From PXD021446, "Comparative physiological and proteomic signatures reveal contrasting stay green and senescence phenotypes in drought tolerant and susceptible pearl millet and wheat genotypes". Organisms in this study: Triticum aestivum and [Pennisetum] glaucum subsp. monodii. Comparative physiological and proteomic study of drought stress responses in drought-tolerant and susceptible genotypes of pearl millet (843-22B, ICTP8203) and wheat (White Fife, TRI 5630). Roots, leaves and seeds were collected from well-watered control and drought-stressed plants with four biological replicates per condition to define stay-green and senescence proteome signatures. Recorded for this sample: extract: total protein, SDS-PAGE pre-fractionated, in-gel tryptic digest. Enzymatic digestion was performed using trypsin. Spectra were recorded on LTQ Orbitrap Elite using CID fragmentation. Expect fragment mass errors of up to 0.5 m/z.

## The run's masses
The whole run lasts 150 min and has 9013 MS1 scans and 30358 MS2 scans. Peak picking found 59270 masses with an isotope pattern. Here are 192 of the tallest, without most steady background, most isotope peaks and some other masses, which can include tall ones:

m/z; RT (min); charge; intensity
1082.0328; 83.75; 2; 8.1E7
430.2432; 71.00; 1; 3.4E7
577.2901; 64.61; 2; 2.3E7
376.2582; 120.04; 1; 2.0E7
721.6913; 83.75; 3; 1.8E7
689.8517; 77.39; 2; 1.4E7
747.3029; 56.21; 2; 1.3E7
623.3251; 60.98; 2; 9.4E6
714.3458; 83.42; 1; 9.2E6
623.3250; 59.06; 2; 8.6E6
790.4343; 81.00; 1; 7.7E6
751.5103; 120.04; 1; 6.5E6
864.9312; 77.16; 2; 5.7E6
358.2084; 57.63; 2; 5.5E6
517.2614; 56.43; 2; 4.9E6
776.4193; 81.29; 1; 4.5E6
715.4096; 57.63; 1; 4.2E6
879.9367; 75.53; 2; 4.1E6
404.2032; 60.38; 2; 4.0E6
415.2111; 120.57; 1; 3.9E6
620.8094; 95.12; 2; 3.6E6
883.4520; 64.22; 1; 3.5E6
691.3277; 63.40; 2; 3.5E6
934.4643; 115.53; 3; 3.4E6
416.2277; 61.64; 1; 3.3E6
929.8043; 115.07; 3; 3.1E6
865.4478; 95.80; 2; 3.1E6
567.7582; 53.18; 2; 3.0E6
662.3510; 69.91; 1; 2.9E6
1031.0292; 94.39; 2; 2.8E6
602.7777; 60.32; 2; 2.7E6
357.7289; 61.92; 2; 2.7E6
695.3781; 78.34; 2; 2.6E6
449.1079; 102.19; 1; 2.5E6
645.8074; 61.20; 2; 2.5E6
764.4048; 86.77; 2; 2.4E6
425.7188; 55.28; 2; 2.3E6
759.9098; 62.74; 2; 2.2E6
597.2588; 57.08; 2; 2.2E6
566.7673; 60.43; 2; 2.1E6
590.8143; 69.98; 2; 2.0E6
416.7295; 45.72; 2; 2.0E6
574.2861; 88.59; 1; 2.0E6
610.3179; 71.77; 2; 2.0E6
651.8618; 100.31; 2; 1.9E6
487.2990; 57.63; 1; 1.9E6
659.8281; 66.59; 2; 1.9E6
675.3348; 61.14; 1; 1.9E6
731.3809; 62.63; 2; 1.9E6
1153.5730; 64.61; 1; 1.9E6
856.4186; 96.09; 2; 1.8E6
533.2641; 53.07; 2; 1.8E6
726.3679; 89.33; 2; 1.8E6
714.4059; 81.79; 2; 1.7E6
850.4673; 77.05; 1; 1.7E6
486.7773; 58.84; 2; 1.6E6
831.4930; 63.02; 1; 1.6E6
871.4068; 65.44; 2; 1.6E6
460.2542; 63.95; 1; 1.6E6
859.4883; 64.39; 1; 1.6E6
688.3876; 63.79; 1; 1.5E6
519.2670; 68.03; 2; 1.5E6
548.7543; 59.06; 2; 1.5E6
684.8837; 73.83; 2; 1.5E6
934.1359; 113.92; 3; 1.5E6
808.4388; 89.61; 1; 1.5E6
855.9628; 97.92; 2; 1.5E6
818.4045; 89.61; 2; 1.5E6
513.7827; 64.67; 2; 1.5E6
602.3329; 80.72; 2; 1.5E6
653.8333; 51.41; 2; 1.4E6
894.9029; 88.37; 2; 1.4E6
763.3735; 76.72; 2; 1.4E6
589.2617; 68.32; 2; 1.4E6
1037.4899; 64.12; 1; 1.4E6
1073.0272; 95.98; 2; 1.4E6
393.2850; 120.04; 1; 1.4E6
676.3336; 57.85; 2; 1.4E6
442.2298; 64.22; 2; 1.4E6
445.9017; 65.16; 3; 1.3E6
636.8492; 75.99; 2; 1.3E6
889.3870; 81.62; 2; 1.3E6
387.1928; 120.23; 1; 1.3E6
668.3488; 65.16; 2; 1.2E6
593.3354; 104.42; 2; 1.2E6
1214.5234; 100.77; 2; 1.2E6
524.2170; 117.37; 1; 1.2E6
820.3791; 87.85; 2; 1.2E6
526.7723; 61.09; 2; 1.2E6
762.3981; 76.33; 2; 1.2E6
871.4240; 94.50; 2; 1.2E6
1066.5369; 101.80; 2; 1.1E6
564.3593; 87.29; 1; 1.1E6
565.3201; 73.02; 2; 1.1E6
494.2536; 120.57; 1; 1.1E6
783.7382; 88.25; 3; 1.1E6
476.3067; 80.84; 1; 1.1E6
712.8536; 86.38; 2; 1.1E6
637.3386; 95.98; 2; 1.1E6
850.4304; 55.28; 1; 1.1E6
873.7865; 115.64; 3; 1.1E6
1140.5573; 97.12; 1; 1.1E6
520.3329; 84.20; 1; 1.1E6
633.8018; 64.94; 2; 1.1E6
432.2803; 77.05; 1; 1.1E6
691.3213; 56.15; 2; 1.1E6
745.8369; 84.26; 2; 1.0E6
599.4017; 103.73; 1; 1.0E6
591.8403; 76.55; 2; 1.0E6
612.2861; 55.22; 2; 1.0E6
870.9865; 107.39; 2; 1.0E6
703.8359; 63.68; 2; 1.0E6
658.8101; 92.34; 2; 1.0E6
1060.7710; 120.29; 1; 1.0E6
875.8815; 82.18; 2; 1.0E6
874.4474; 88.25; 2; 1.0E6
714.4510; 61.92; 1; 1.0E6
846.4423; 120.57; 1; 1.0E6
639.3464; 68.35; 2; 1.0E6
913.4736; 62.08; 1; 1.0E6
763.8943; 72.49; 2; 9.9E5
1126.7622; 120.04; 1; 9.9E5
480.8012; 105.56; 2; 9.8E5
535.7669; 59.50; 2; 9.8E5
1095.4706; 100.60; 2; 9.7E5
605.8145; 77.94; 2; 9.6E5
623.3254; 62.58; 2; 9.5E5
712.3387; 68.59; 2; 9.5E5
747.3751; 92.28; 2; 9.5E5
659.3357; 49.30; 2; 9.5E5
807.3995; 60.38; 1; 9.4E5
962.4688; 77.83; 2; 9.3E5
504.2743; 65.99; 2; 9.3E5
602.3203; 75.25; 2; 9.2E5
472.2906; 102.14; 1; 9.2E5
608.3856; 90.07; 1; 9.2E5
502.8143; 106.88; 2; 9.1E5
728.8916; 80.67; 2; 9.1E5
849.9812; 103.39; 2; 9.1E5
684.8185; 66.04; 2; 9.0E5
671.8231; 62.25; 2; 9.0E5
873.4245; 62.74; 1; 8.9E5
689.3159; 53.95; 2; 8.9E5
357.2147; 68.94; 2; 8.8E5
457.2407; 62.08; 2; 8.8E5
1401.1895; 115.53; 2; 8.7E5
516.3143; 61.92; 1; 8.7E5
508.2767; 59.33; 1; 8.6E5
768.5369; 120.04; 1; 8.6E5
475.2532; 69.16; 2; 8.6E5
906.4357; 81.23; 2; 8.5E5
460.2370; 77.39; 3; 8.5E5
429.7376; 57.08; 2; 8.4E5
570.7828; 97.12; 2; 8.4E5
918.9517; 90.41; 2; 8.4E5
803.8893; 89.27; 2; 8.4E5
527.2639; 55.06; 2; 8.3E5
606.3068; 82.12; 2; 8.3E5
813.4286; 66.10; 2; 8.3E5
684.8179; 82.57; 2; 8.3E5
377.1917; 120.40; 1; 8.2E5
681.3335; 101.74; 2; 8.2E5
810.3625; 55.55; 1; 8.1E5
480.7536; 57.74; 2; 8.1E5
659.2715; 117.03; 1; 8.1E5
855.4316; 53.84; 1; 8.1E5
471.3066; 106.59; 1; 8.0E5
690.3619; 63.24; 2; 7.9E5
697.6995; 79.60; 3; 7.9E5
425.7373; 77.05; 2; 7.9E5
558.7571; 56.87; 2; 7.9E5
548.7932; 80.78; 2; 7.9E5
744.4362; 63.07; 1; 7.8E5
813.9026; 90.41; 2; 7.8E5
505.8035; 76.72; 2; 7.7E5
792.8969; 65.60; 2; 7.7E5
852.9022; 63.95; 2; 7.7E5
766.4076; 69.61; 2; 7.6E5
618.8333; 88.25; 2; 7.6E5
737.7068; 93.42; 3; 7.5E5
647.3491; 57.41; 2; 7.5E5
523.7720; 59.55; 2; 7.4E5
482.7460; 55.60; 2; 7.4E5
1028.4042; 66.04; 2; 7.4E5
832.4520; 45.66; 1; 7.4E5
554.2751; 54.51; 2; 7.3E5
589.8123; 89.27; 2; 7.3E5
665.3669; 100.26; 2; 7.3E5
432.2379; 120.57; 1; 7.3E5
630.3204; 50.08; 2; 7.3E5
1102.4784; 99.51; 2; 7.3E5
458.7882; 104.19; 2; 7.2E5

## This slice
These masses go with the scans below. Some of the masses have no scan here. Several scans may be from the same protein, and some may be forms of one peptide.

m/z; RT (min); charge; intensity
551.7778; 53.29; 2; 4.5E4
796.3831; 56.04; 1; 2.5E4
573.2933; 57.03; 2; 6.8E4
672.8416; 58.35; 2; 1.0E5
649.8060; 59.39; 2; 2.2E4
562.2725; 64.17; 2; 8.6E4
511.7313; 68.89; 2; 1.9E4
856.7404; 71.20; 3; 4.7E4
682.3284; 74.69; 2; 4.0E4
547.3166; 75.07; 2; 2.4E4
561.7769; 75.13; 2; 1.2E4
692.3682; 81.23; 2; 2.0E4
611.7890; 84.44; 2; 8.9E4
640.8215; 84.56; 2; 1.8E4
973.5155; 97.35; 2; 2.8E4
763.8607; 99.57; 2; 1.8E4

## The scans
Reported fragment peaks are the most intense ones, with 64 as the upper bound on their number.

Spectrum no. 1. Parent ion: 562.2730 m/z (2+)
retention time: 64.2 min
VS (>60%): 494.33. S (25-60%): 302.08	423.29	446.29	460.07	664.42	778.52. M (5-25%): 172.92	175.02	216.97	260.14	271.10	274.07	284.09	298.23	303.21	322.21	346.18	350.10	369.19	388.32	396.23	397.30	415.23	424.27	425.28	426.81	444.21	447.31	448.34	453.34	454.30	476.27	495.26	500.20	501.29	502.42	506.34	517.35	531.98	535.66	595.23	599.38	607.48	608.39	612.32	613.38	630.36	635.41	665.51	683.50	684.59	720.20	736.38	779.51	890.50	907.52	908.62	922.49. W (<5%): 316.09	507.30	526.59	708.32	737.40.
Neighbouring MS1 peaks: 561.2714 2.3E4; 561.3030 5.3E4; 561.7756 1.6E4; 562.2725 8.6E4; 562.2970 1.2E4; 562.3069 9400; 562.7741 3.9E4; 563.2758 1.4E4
Fragment ions:
  175.02 y1 +R
  322.21 y2 +F
  423.29 y3 +T
  494.33 y4 +A
  607.48 y5 +I
  664.42 y6 +G
  778.52 y7 +N
  907.52 y8 +E
  454.30 y8++
  346.18 b3 +TDE
  517.35 b5 +NG
  630.36 b6 +I
  476.27 y4-H2O
  890.50 y8-NH3
  500.20 b5-NH3
  612.32 b6-H2O
  613.38 b6-NH3
  683.50 b7-H2O
  424.27 y3 isotope
  495.26 y4 isotope
  608.39 y5 isotope
  665.51 y6 isotope
  779.51 y7 isotope
  908.62 y8 isotope
Proposed peptide: TDENGIATFR
Estimated probability: 99%
Protein: tRNA-binding domain-containing protein (CFC21_036738, A0A9R1F993, Triticum aestivum)

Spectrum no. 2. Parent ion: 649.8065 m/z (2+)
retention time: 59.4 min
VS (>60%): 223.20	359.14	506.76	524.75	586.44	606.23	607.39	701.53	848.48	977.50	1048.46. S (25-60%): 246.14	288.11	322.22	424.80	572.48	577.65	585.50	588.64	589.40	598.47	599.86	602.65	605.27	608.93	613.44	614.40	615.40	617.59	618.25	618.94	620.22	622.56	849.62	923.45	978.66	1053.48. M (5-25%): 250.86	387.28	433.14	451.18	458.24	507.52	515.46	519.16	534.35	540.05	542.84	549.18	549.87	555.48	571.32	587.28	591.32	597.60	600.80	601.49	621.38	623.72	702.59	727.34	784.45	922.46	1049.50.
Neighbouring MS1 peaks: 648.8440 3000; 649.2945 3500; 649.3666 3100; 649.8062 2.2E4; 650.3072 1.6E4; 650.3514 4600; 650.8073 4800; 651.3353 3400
Fragment ions:
  246.14 y2 +AR
  359.14 y3 +I
  458.24 y4 +V
  572.48 y5 +N
  701.53 y6 +E
  848.48 y7 +M(ox)
  424.80 y7++
  977.50 y8 +E
  1048.46 y9 +A
  524.75 y9++
  322.22 b3 +SYA
  451.18 b4 +E
  727.34 b6 +M(ox)E
  1053.48 b9 +NVI
  433.14 b4-H2O
  922.46 b8-H2O
  923.45 b8-NH3
  223.20 a2
  702.59 y6 isotope
  849.62 y7 isotope
  978.66 y8 isotope
  1049.50 y9 isotope
Proposed peptide: SYAEM(ox)ENVIAR
Estimated probability: 99%
Protein: GrpE protein homolog (LOC123111628, A0A3B6LKT1, Triticum aestivum)

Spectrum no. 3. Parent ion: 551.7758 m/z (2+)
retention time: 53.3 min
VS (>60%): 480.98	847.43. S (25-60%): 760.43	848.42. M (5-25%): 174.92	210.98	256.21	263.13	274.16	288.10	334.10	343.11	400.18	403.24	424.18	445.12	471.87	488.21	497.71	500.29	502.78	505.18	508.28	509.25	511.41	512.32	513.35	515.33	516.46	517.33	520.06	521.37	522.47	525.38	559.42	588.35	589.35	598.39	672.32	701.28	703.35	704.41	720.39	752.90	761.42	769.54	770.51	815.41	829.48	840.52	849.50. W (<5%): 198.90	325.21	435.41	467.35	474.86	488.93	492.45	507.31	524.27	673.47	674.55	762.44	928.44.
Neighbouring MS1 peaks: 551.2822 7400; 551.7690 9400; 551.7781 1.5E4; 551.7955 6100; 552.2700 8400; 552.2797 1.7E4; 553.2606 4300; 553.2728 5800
Fragment ions:
  288.10 y2 +LR
  403.24 y3 +D
  588.35 y5 +GQ
  703.35 y6 +D
  760.43 y7 +G
  847.43 y8 +S
  480.98 y9++ +I
  516.46 y10++ +A
  256.21 b3 +AAI
  400.18 b5 +SG
  515.33 b6 +D
  815.41 b9 +GQD
  928.44 b10 +L
  829.48 y8-H2O
  471.87 y9-H2O++
  325.21 b4-H2O
  672.32 a8
  343.11 b4 or y6-H2O++
  589.35 y5 isotope
  704.41 y6 isotope
  761.42 y7 isotope
  848.42 y8 isotope
Proposed peptide: AAISGDGQDLR
Estimated probability: 95%
Protein: AP-1 complex subunit gamma (A0A3B6QNJ0, Triticum aestivum)

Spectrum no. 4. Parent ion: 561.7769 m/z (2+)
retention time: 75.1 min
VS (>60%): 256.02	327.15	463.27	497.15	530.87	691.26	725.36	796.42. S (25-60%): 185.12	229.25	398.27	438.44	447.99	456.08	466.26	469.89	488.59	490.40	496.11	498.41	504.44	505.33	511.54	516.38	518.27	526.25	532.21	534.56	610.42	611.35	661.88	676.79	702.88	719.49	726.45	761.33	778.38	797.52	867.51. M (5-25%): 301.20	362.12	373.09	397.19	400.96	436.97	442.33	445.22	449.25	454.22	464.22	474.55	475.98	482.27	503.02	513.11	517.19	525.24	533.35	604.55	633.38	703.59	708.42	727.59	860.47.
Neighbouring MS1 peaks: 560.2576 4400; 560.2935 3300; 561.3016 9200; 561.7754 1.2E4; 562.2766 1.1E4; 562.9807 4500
Fragment ions:
  362.12 y3 +QSK
  463.27 y4 +T
  610.42 y5 +F
  725.36 y6 +D
  796.42 y7 +A
  867.51 y8 +A
  469.89 y9++ +A
  185.12 b2 +(ac)-AA
  256.02 b3 +A
  327.15 b4 +A
  398.27 b5 +A
  513.11 b6 +D
  761.33 b8 +FT
  445.22 y4-H2O
  778.38 y7-H2O
  464.22 y4 isotope
  726.45 y6 isotope
  797.52 y7 isotope
Proposed peptide: (ac)-AAAAADFTQSK
Estimated probability: 99%
Protein: tRNA-binding domain-containing protein (CFC21_036738, A0A9R1F993, Triticum aestivum)

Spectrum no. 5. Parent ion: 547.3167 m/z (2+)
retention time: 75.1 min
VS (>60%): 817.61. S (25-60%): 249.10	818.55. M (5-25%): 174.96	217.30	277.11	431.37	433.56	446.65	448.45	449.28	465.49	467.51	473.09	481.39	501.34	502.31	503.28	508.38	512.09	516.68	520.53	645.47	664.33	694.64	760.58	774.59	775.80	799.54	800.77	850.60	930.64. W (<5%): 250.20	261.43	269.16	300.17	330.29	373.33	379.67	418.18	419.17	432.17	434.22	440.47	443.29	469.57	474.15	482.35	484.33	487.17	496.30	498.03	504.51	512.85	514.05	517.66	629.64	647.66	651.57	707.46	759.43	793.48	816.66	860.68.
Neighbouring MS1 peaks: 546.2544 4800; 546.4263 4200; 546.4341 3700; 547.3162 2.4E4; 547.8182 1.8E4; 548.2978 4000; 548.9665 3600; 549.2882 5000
Fragment ions:
  645.47 y6
  760.58 y7 +D
  817.61 y8 +G
  277.11 b2 +YL
  449.28 b4 +GD
  330.29 y3-NH3
  799.54 y8-H2O
  249.10 a2
  818.55 y8 isotope
Proposed peptide: YLGDLGKTVK
Estimated probability: 65%
Lower-ranked matches: YLGDTLK(carb)LK (10%); something unlisted (25%)
More than one peptide fits the precursor and some of the fragments.

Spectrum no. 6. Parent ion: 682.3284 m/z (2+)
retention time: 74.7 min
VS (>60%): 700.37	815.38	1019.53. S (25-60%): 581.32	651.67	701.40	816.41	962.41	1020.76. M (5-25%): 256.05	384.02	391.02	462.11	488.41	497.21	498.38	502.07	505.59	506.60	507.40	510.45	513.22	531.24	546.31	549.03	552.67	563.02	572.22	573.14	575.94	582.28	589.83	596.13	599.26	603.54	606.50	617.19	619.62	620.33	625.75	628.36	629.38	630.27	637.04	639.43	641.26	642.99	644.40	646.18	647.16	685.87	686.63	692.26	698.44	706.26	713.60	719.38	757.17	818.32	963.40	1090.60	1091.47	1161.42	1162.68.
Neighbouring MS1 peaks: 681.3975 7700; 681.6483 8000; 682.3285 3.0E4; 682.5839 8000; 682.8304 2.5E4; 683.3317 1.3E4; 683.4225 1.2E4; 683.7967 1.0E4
Fragment ions:
  488.41 y4
  603.54 y5 +D
  700.37 y6 +P
  815.38 y7 +D
  962.41 y8 +F
  1019.53 y9 +G
  510.45 y9++
  1090.60 y10 +A
  1161.42 y11 +A
  581.32 y11++
  256.05 b3-H2O
  531.24 b6-H2O
  646.18 b7-H2O
  647.16 b7-H2O isotope
  701.40 y6 isotope
  816.41 y7 isotope
  963.40 y8 isotope
  1091.47 y10 isotope
Proposed peptide: TTAAGFDPDALER
Estimated probability: 99%
Protein: AAA+ ATPase domain-containing protein (CFC21_061444, A0A9R1GUS0, Triticum aestivum)

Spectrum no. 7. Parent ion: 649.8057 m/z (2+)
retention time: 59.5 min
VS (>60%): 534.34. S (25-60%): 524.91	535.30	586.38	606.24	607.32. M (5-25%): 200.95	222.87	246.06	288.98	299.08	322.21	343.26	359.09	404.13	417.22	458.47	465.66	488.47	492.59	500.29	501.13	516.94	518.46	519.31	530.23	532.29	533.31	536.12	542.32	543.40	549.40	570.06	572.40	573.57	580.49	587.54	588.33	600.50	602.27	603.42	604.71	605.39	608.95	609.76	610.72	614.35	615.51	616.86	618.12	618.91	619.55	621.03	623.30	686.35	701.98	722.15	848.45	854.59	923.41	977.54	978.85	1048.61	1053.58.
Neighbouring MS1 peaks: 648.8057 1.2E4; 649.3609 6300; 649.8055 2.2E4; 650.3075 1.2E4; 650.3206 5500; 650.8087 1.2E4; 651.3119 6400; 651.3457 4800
The same precursor as scan 2 and at about the same time. The peaks in common include that scan's b9, y2, y4, y5, y7, y8, y9 and y9++.
Fragment ions:
  246.06 y2 +AR
  458.47 y4 +VI
  572.40 y5 +N
  848.45 y7 +M(ox)E
  977.54 y8 +E
  1048.61 y9 +A
  524.91 y9++
  606.24 y10++ +Y
  322.21 b3 +SYA
  1053.58 b9
  923.41 b8-NH3
  573.57 y5 isotope
Proposed peptide: SYAEM(ox)ENVIAR
Estimated probability: 99%
Protein: GrpE protein homolog (LOC123111628, A0A3B6LKT1, Triticum aestivum)

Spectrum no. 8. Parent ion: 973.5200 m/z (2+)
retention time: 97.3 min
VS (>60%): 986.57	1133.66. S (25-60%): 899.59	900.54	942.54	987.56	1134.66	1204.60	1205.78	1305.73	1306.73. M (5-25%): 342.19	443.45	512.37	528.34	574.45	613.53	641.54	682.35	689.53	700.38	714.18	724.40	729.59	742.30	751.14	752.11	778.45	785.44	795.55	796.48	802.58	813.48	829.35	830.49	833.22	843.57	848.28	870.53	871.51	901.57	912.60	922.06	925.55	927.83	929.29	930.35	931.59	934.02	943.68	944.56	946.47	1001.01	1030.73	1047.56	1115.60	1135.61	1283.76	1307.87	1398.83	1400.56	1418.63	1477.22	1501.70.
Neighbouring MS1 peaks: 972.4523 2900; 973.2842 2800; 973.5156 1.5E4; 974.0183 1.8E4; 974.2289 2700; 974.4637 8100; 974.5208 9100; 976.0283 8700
Fragment ions:
  574.45 y5
  689.53 y6 +D
  802.58 y7 +I
  899.59 y8 +P
  986.57 y9 +S
  1133.66 y10 +F
  1204.60 y11 +A
  1305.73 y12 +T
  342.19 b3 +LEV
  528.34 b5 +EG
  641.54 b6 +L
  742.30 b7 +T
  813.48 b8 +A
  1047.56 b10 +FS
  1115.60 y10-H2O
  843.57 y16-H2O++
  724.40 b7-H2O
  795.55 b8-H2O
  942.54 b9-H2O
  613.53 a6
  900.54 y8 isotope
  943.68 b9-H2O isotope
  987.56 y9 isotope
  1134.66 y10 isotope
  1306.73 y12 isotope
Proposed peptide: LEVEGLTAFSPIDQASLR
Estimated probability: 99%
Protein: isoleucine--tRNA ligase (LOC123155529, A0A3B6SU33, Triticum aestivum)

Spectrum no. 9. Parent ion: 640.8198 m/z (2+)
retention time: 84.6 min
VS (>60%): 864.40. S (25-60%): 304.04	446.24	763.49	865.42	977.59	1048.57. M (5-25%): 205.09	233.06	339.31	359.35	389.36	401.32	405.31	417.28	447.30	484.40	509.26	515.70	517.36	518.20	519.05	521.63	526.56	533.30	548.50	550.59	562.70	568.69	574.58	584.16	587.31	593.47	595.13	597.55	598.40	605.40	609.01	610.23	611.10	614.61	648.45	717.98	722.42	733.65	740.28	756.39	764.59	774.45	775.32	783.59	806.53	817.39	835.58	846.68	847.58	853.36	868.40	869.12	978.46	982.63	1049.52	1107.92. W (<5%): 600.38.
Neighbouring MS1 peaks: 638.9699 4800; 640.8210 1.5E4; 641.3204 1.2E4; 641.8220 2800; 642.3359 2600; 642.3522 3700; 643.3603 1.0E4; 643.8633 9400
Fragment ions:
  359.35 y3 +ALR
  446.24 y4 +S
  517.36 y5 +A
  648.45 y6 +M
  763.49 y7 +D
  864.40 y8 +T
  977.59 y9 +I
  1048.57 y10 +A
  233.06 b2 +TM
  304.04 b3 +A
  417.28 b4 +I
  835.58 b8
  817.39 b8-H2O
  205.09 a2
  389.36 a4
  447.30 y4 isotope
  764.59 y7 isotope
  865.42 y8 isotope
  978.46 y9 isotope
  1049.52 y10 isotope
Proposed peptide: TMAITDMASALR
Estimated probability: 99%
Protein: Bifunctional aspartate aminotransferase and glutamate/aspartate-prephenate aminotransferase (A0A3B5Y345, Triticum aestivum)

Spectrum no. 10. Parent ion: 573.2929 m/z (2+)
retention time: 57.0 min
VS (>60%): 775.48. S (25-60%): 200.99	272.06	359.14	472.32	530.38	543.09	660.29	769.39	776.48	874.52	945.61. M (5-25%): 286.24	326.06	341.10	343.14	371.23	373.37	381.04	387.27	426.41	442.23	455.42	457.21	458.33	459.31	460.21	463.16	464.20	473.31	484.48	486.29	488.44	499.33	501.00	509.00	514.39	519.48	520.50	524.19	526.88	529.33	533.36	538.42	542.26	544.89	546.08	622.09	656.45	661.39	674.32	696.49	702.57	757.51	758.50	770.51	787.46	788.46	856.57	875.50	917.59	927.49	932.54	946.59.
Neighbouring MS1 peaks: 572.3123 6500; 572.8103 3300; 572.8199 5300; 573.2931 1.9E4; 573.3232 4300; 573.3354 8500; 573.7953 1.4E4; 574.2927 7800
Fragment ions:
  359.14 y3 +SPR
  472.32 y4 +I
  660.29 y6 +TS
  775.48 y7 +D
  874.52 y8 +V
  945.61 y9 +A
  200.99 b2 +AE
  371.23 b4 +AV
  486.29 b5 +D
  674.32 b7 +TS
  787.46 b8 +I
  455.42 y4-NH3
  542.26 y5-NH3
  757.51 y7-H2O
  927.49 y9-H2O
  656.45 b7-H2O
  769.39 b8-H2O
  343.14 a4
  272.06 b3 or y2
  856.57 b9-H2O or y8-H2O
  473.31 y4 isotope
  661.39 y6 isotope
  770.51 b8-H2O isotope
  776.48 y7 isotope
  788.46 b8 isotope
  875.50 y8 isotope
  946.59 y9 isotope
Proposed peptide: AEAVDTSISPR
Estimated probability: 99%
Protein: Bifunctional aspartate aminotransferase and glutamate/aspartate-prephenate aminotransferase (A0A3B5Y345, Triticum aestivum)

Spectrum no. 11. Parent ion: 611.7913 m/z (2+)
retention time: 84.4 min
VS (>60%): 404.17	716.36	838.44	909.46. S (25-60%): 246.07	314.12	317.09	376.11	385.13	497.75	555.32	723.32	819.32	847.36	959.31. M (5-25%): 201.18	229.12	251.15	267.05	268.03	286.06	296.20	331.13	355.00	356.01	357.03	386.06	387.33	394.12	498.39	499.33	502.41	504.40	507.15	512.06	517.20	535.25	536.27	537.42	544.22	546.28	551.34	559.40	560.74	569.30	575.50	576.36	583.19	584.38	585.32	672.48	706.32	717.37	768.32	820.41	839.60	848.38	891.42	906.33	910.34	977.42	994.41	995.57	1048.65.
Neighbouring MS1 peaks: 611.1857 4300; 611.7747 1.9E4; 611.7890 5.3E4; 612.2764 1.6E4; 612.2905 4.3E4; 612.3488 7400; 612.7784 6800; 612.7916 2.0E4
Fragment ions:
  246.07 y2 +AR
  317.09 y3 +A
  404.17 y4 +S
  551.34 y5 +F
  723.32 y7 +DG
  838.44 y8 +D
  909.46 y9 +A
  555.32 y11++ +SL
  201.18 b2 +(ac)-AS
  314.12 b3 +L
  385.13 b4 +A
  819.32 b8
  906.33 b9 +S
  977.42 b10 +A
  229.12 y2-NH3
  706.32 y7-NH3
  296.20 b3-H2O
  959.31 b10-H2O
  286.06 a3
  386.06 b4 isotope
  820.41 b8 isotope
  839.60 y8 isotope
  910.34 y9 isotope
Proposed peptide: (ac)-ASLADDGFSAAR
Estimated probability: 99%
Protein: Inosine-5'-monophosphate dehydrogenase (LOC123113512, A0A3B6LUD2, Triticum aestivum)

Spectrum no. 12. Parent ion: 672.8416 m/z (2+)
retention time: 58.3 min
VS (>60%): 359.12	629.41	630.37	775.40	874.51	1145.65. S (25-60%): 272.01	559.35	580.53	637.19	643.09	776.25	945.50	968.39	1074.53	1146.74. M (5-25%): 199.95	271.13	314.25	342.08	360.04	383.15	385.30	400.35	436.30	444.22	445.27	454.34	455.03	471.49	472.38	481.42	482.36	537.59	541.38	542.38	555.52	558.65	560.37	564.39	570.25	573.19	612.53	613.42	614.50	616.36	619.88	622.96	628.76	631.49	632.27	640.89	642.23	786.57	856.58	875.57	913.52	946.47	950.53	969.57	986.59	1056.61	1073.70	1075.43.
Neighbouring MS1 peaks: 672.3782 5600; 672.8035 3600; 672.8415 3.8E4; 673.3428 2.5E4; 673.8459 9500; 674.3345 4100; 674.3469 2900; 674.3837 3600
Compared with scan 10, the neutral mass is about 199.10 Da heavier. The peaks in common include that scan's y3, y4, y7, y8 and y9. Shifted by that mass: that scan's b4 to 570.25 (b6 here), b8 to 986.59 (b10 here).
Fragment ions:
  359.12 y3 +SPR
  472.38 y4 +I
  559.35 y5 +S
  775.40 y7 +DT
  874.51 y8 +V
  945.50 y9 +A
  1074.53 y10 +E
  1145.65 y11 +A
  271.13 b3 +AQA
  570.25 b6 +EAV
  986.59 b10
  383.15 b4-NH3
  968.39 b10-H2O
  454.34 y4-H2O or b5-NH3
  360.04 y3 isotope
  560.37 y5 isotope
  776.25 y7 isotope
  875.57 y8 isotope
  946.47 y9 isotope
  969.57 b10-H2O isotope
  1075.43 y10 isotope
  1146.74 y11 isotope
Proposed peptide: AQAEAVDTSISPR
Estimated probability: 99%
Protein: Bifunctional aspartate aminotransferase and glutamate/aspartate-prephenate aminotransferase (A0A3B5Y345, Triticum aestivum)

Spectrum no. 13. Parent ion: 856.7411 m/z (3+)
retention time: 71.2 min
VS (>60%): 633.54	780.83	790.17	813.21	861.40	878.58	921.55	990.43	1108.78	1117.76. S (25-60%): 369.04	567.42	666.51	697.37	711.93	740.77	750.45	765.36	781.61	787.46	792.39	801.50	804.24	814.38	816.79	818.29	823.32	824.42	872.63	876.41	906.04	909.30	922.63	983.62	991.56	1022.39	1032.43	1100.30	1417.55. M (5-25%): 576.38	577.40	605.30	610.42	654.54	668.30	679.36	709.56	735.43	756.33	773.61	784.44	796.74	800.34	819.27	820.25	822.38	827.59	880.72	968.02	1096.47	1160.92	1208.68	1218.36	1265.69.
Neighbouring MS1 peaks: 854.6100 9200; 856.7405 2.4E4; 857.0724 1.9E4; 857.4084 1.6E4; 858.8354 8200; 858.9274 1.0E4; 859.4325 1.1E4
Fragment ions:
  861.40 y8
  990.43 y9 +E
  1417.55 y14
  709.56 y14++
  824.42 y16++ +TE
  666.51 b6
  822.38 b8 +VG
  921.55 b9 +V
  576.38 b11++ +TE
  1208.68 b12 +G
  605.30 b12++
  1265.69 b13 +G
  633.54 b13++
  790.17 b16++ +PSE
  1032.43 b20++
  1117.76 b21++ +K(carb)
  1218.36 b24++ +SGG
  922.63 b9 isotope
  991.56 y9 isotope
Proposed peptide: VLRPAEVGVTEGGPSEEPEEK(carb)SGGD
Estimated probability: 60%
Lower-ranked matches: something unlisted (40%)
Protein: GrpE protein homolog (LOC123111628, A0A3B6LKT1, Triticum aestivum), if the peptide is right

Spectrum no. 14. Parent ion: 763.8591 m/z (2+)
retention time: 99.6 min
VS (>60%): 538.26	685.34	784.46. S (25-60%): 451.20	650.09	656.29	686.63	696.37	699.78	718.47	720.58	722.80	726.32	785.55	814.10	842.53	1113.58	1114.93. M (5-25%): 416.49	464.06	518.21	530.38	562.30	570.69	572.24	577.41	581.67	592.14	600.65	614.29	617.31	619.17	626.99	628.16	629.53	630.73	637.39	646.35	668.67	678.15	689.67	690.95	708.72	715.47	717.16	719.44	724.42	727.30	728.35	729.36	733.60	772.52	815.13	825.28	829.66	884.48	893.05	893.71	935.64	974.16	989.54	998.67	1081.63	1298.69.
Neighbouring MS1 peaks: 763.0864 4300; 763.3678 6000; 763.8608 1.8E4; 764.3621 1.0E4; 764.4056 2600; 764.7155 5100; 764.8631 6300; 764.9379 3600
Fragment ions: nothing assigned
Proposed peptide: no confident match

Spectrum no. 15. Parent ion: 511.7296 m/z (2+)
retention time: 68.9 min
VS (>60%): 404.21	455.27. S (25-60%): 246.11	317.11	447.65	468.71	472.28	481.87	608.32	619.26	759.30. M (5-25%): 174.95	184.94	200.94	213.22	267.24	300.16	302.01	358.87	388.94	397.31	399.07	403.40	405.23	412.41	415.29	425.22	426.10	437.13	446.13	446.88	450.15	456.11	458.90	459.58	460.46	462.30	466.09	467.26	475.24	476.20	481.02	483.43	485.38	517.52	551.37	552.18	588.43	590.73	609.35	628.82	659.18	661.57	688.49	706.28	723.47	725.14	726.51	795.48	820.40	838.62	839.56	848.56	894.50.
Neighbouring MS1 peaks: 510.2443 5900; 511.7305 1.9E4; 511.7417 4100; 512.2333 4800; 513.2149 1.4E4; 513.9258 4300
Fragment ions:
  174.95 y1 +R
  246.11 y2 +A
  317.11 y3 +A
  404.21 y4 +S
  551.37 y5 +F
  608.32 y6 +G
  723.47 y7 +D
  455.27 y9++ +AD
  184.94 b2 +(ac)-AA
  300.16 b3 +D
  415.29 b4 +D
  472.28 b5 +G
  619.26 b6 +F
  706.28 b7 +S
  759.30 b8-H2O
  820.40 y8-H2O or a9
  405.23 y4 isotope
  552.18 y5 isotope
  609.35 y6 isotope
Proposed peptide: (ac)-AADDGFSAAR
Estimated probability: 99%
Protein: a variant or close relative of Inosine-5'-monophosphate dehydrogenase (LOC123113512, A0A3B6LUD2, Triticum aestivum)

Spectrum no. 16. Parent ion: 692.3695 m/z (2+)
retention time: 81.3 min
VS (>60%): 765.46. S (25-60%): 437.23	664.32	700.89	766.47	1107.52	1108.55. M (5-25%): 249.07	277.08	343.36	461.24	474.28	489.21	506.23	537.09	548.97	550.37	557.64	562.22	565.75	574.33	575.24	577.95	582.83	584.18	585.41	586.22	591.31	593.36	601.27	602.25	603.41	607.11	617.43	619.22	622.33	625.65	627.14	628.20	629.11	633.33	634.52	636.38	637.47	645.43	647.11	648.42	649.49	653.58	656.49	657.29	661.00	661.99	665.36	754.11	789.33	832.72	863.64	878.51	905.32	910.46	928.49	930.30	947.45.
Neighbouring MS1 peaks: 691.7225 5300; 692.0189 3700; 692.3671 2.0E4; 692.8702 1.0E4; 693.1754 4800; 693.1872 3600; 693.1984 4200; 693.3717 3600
Fragment ions:
  437.23 y3 +YVR
  550.37 y4 +I
  664.32 y5 +N
  765.46 y6 +T
  878.51 y7 +L
  1107.52 y9 +DN
  277.08 b2 +YI
  506.23 b4 +DN
  619.22 b5 +L
  947.45 b8 +TNI
  489.21 b4-NH3
  601.27 b5-H2O
  602.25 b5-NH3
  249.07 a2
  591.31 a5
  766.47 y6 isotope
  1108.55 y9 isotope
Proposed peptide: YIDNLTNIYVR
Estimated probability: 99%
Protein: isoleucine--tRNA ligase (LOC123155529, A0A3B6SU33, Triticum aestivum)

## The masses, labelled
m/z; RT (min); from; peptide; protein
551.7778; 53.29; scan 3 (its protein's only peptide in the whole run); AAISGDGQDLR; AP-1 complex subunit gamma (A0A3B6QNJ0) (rests on one peptide)
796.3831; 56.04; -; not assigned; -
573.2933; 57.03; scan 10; AEAVDTSISPR; Bifunctional aspartate aminotransferase and glutamate/aspartate-prephenate aminotransferase (A0A3B5Y345)
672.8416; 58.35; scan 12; AQAEAVDTSISPR; Bifunctional aspartate aminotransferase and glutamate/aspartate-prephenate aminotransferase (A0A3B5Y345)
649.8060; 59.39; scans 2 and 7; SYAEM(ox)ENVIAR; GrpE protein homolog (A0A3B6LKT1)
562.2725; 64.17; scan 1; TDENGIATFR; tRNA-binding domain-containing protein (A0A9R1F993)
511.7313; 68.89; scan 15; (ac)-AADDGFSAAR; a variant or close relative of Inosine-5'-monophosphate dehydrogenase (A0A3B6LUD2)
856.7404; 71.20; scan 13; VLRPAEVGVTEGGPSEEPEEK(carb)SGGD (uncertain); GrpE protein homolog (A0A3B6LKT1), if the peptide is right
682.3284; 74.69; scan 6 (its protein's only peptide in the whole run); TTAAGFDPDALER; AAA+ ATPase domain-containing protein (A0A9R1GUS0) (rests on one peptide)
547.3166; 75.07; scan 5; YLGDLGKTVK (uncertain); -
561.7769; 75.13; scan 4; (ac)-AAAAADFTQSK; tRNA-binding domain-containing protein (A0A9R1F993)
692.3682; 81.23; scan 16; YIDNLTNIYVR; isoleucine--tRNA ligase (A0A3B6SU33)
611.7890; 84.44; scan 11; (ac)-ASLADDGFSAAR; Inosine-5'-monophosphate dehydrogenase (A0A3B6LUD2)
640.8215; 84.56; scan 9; TMAITDMASALR; Bifunctional aspartate aminotransferase and glutamate/aspartate-prephenate aminotransferase (A0A3B5Y345)
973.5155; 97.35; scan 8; LEVEGLTAFSPIDQASLR; isoleucine--tRNA ligase (A0A3B6SU33)
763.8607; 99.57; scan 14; not assigned; -

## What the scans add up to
- Scans 1 and 4: 2 peptides of tRNA-binding domain-containing protein (CFC21_036738, A0A9R1F993, Triticum aestivum). These scans cover residues 2-12 and 382-391 of its 412 residues.
- Scans 8 and 16: 2 peptides of isoleucine--tRNA ligase (LOC123155529, A0A3B6SU33, Triticum aestivum). These scans cover residues 696-713 and 753-763 of its 1172 residues.
- Scans 9, 10 and 12: 3 peptides of Bifunctional aspartate aminotransferase and glutamate/aspartate-prephenate aminotransferase (A0A3B5Y345, Triticum aestivum). These scans cover residues 48-60 and 69-80 of its 461 residues.
- Scans 11 and 15: 2 peptides of Inosine-5'-monophosphate dehydrogenase (LOC123113512, A0A3B6LUD2, Triticum aestivum) or of its close relatives.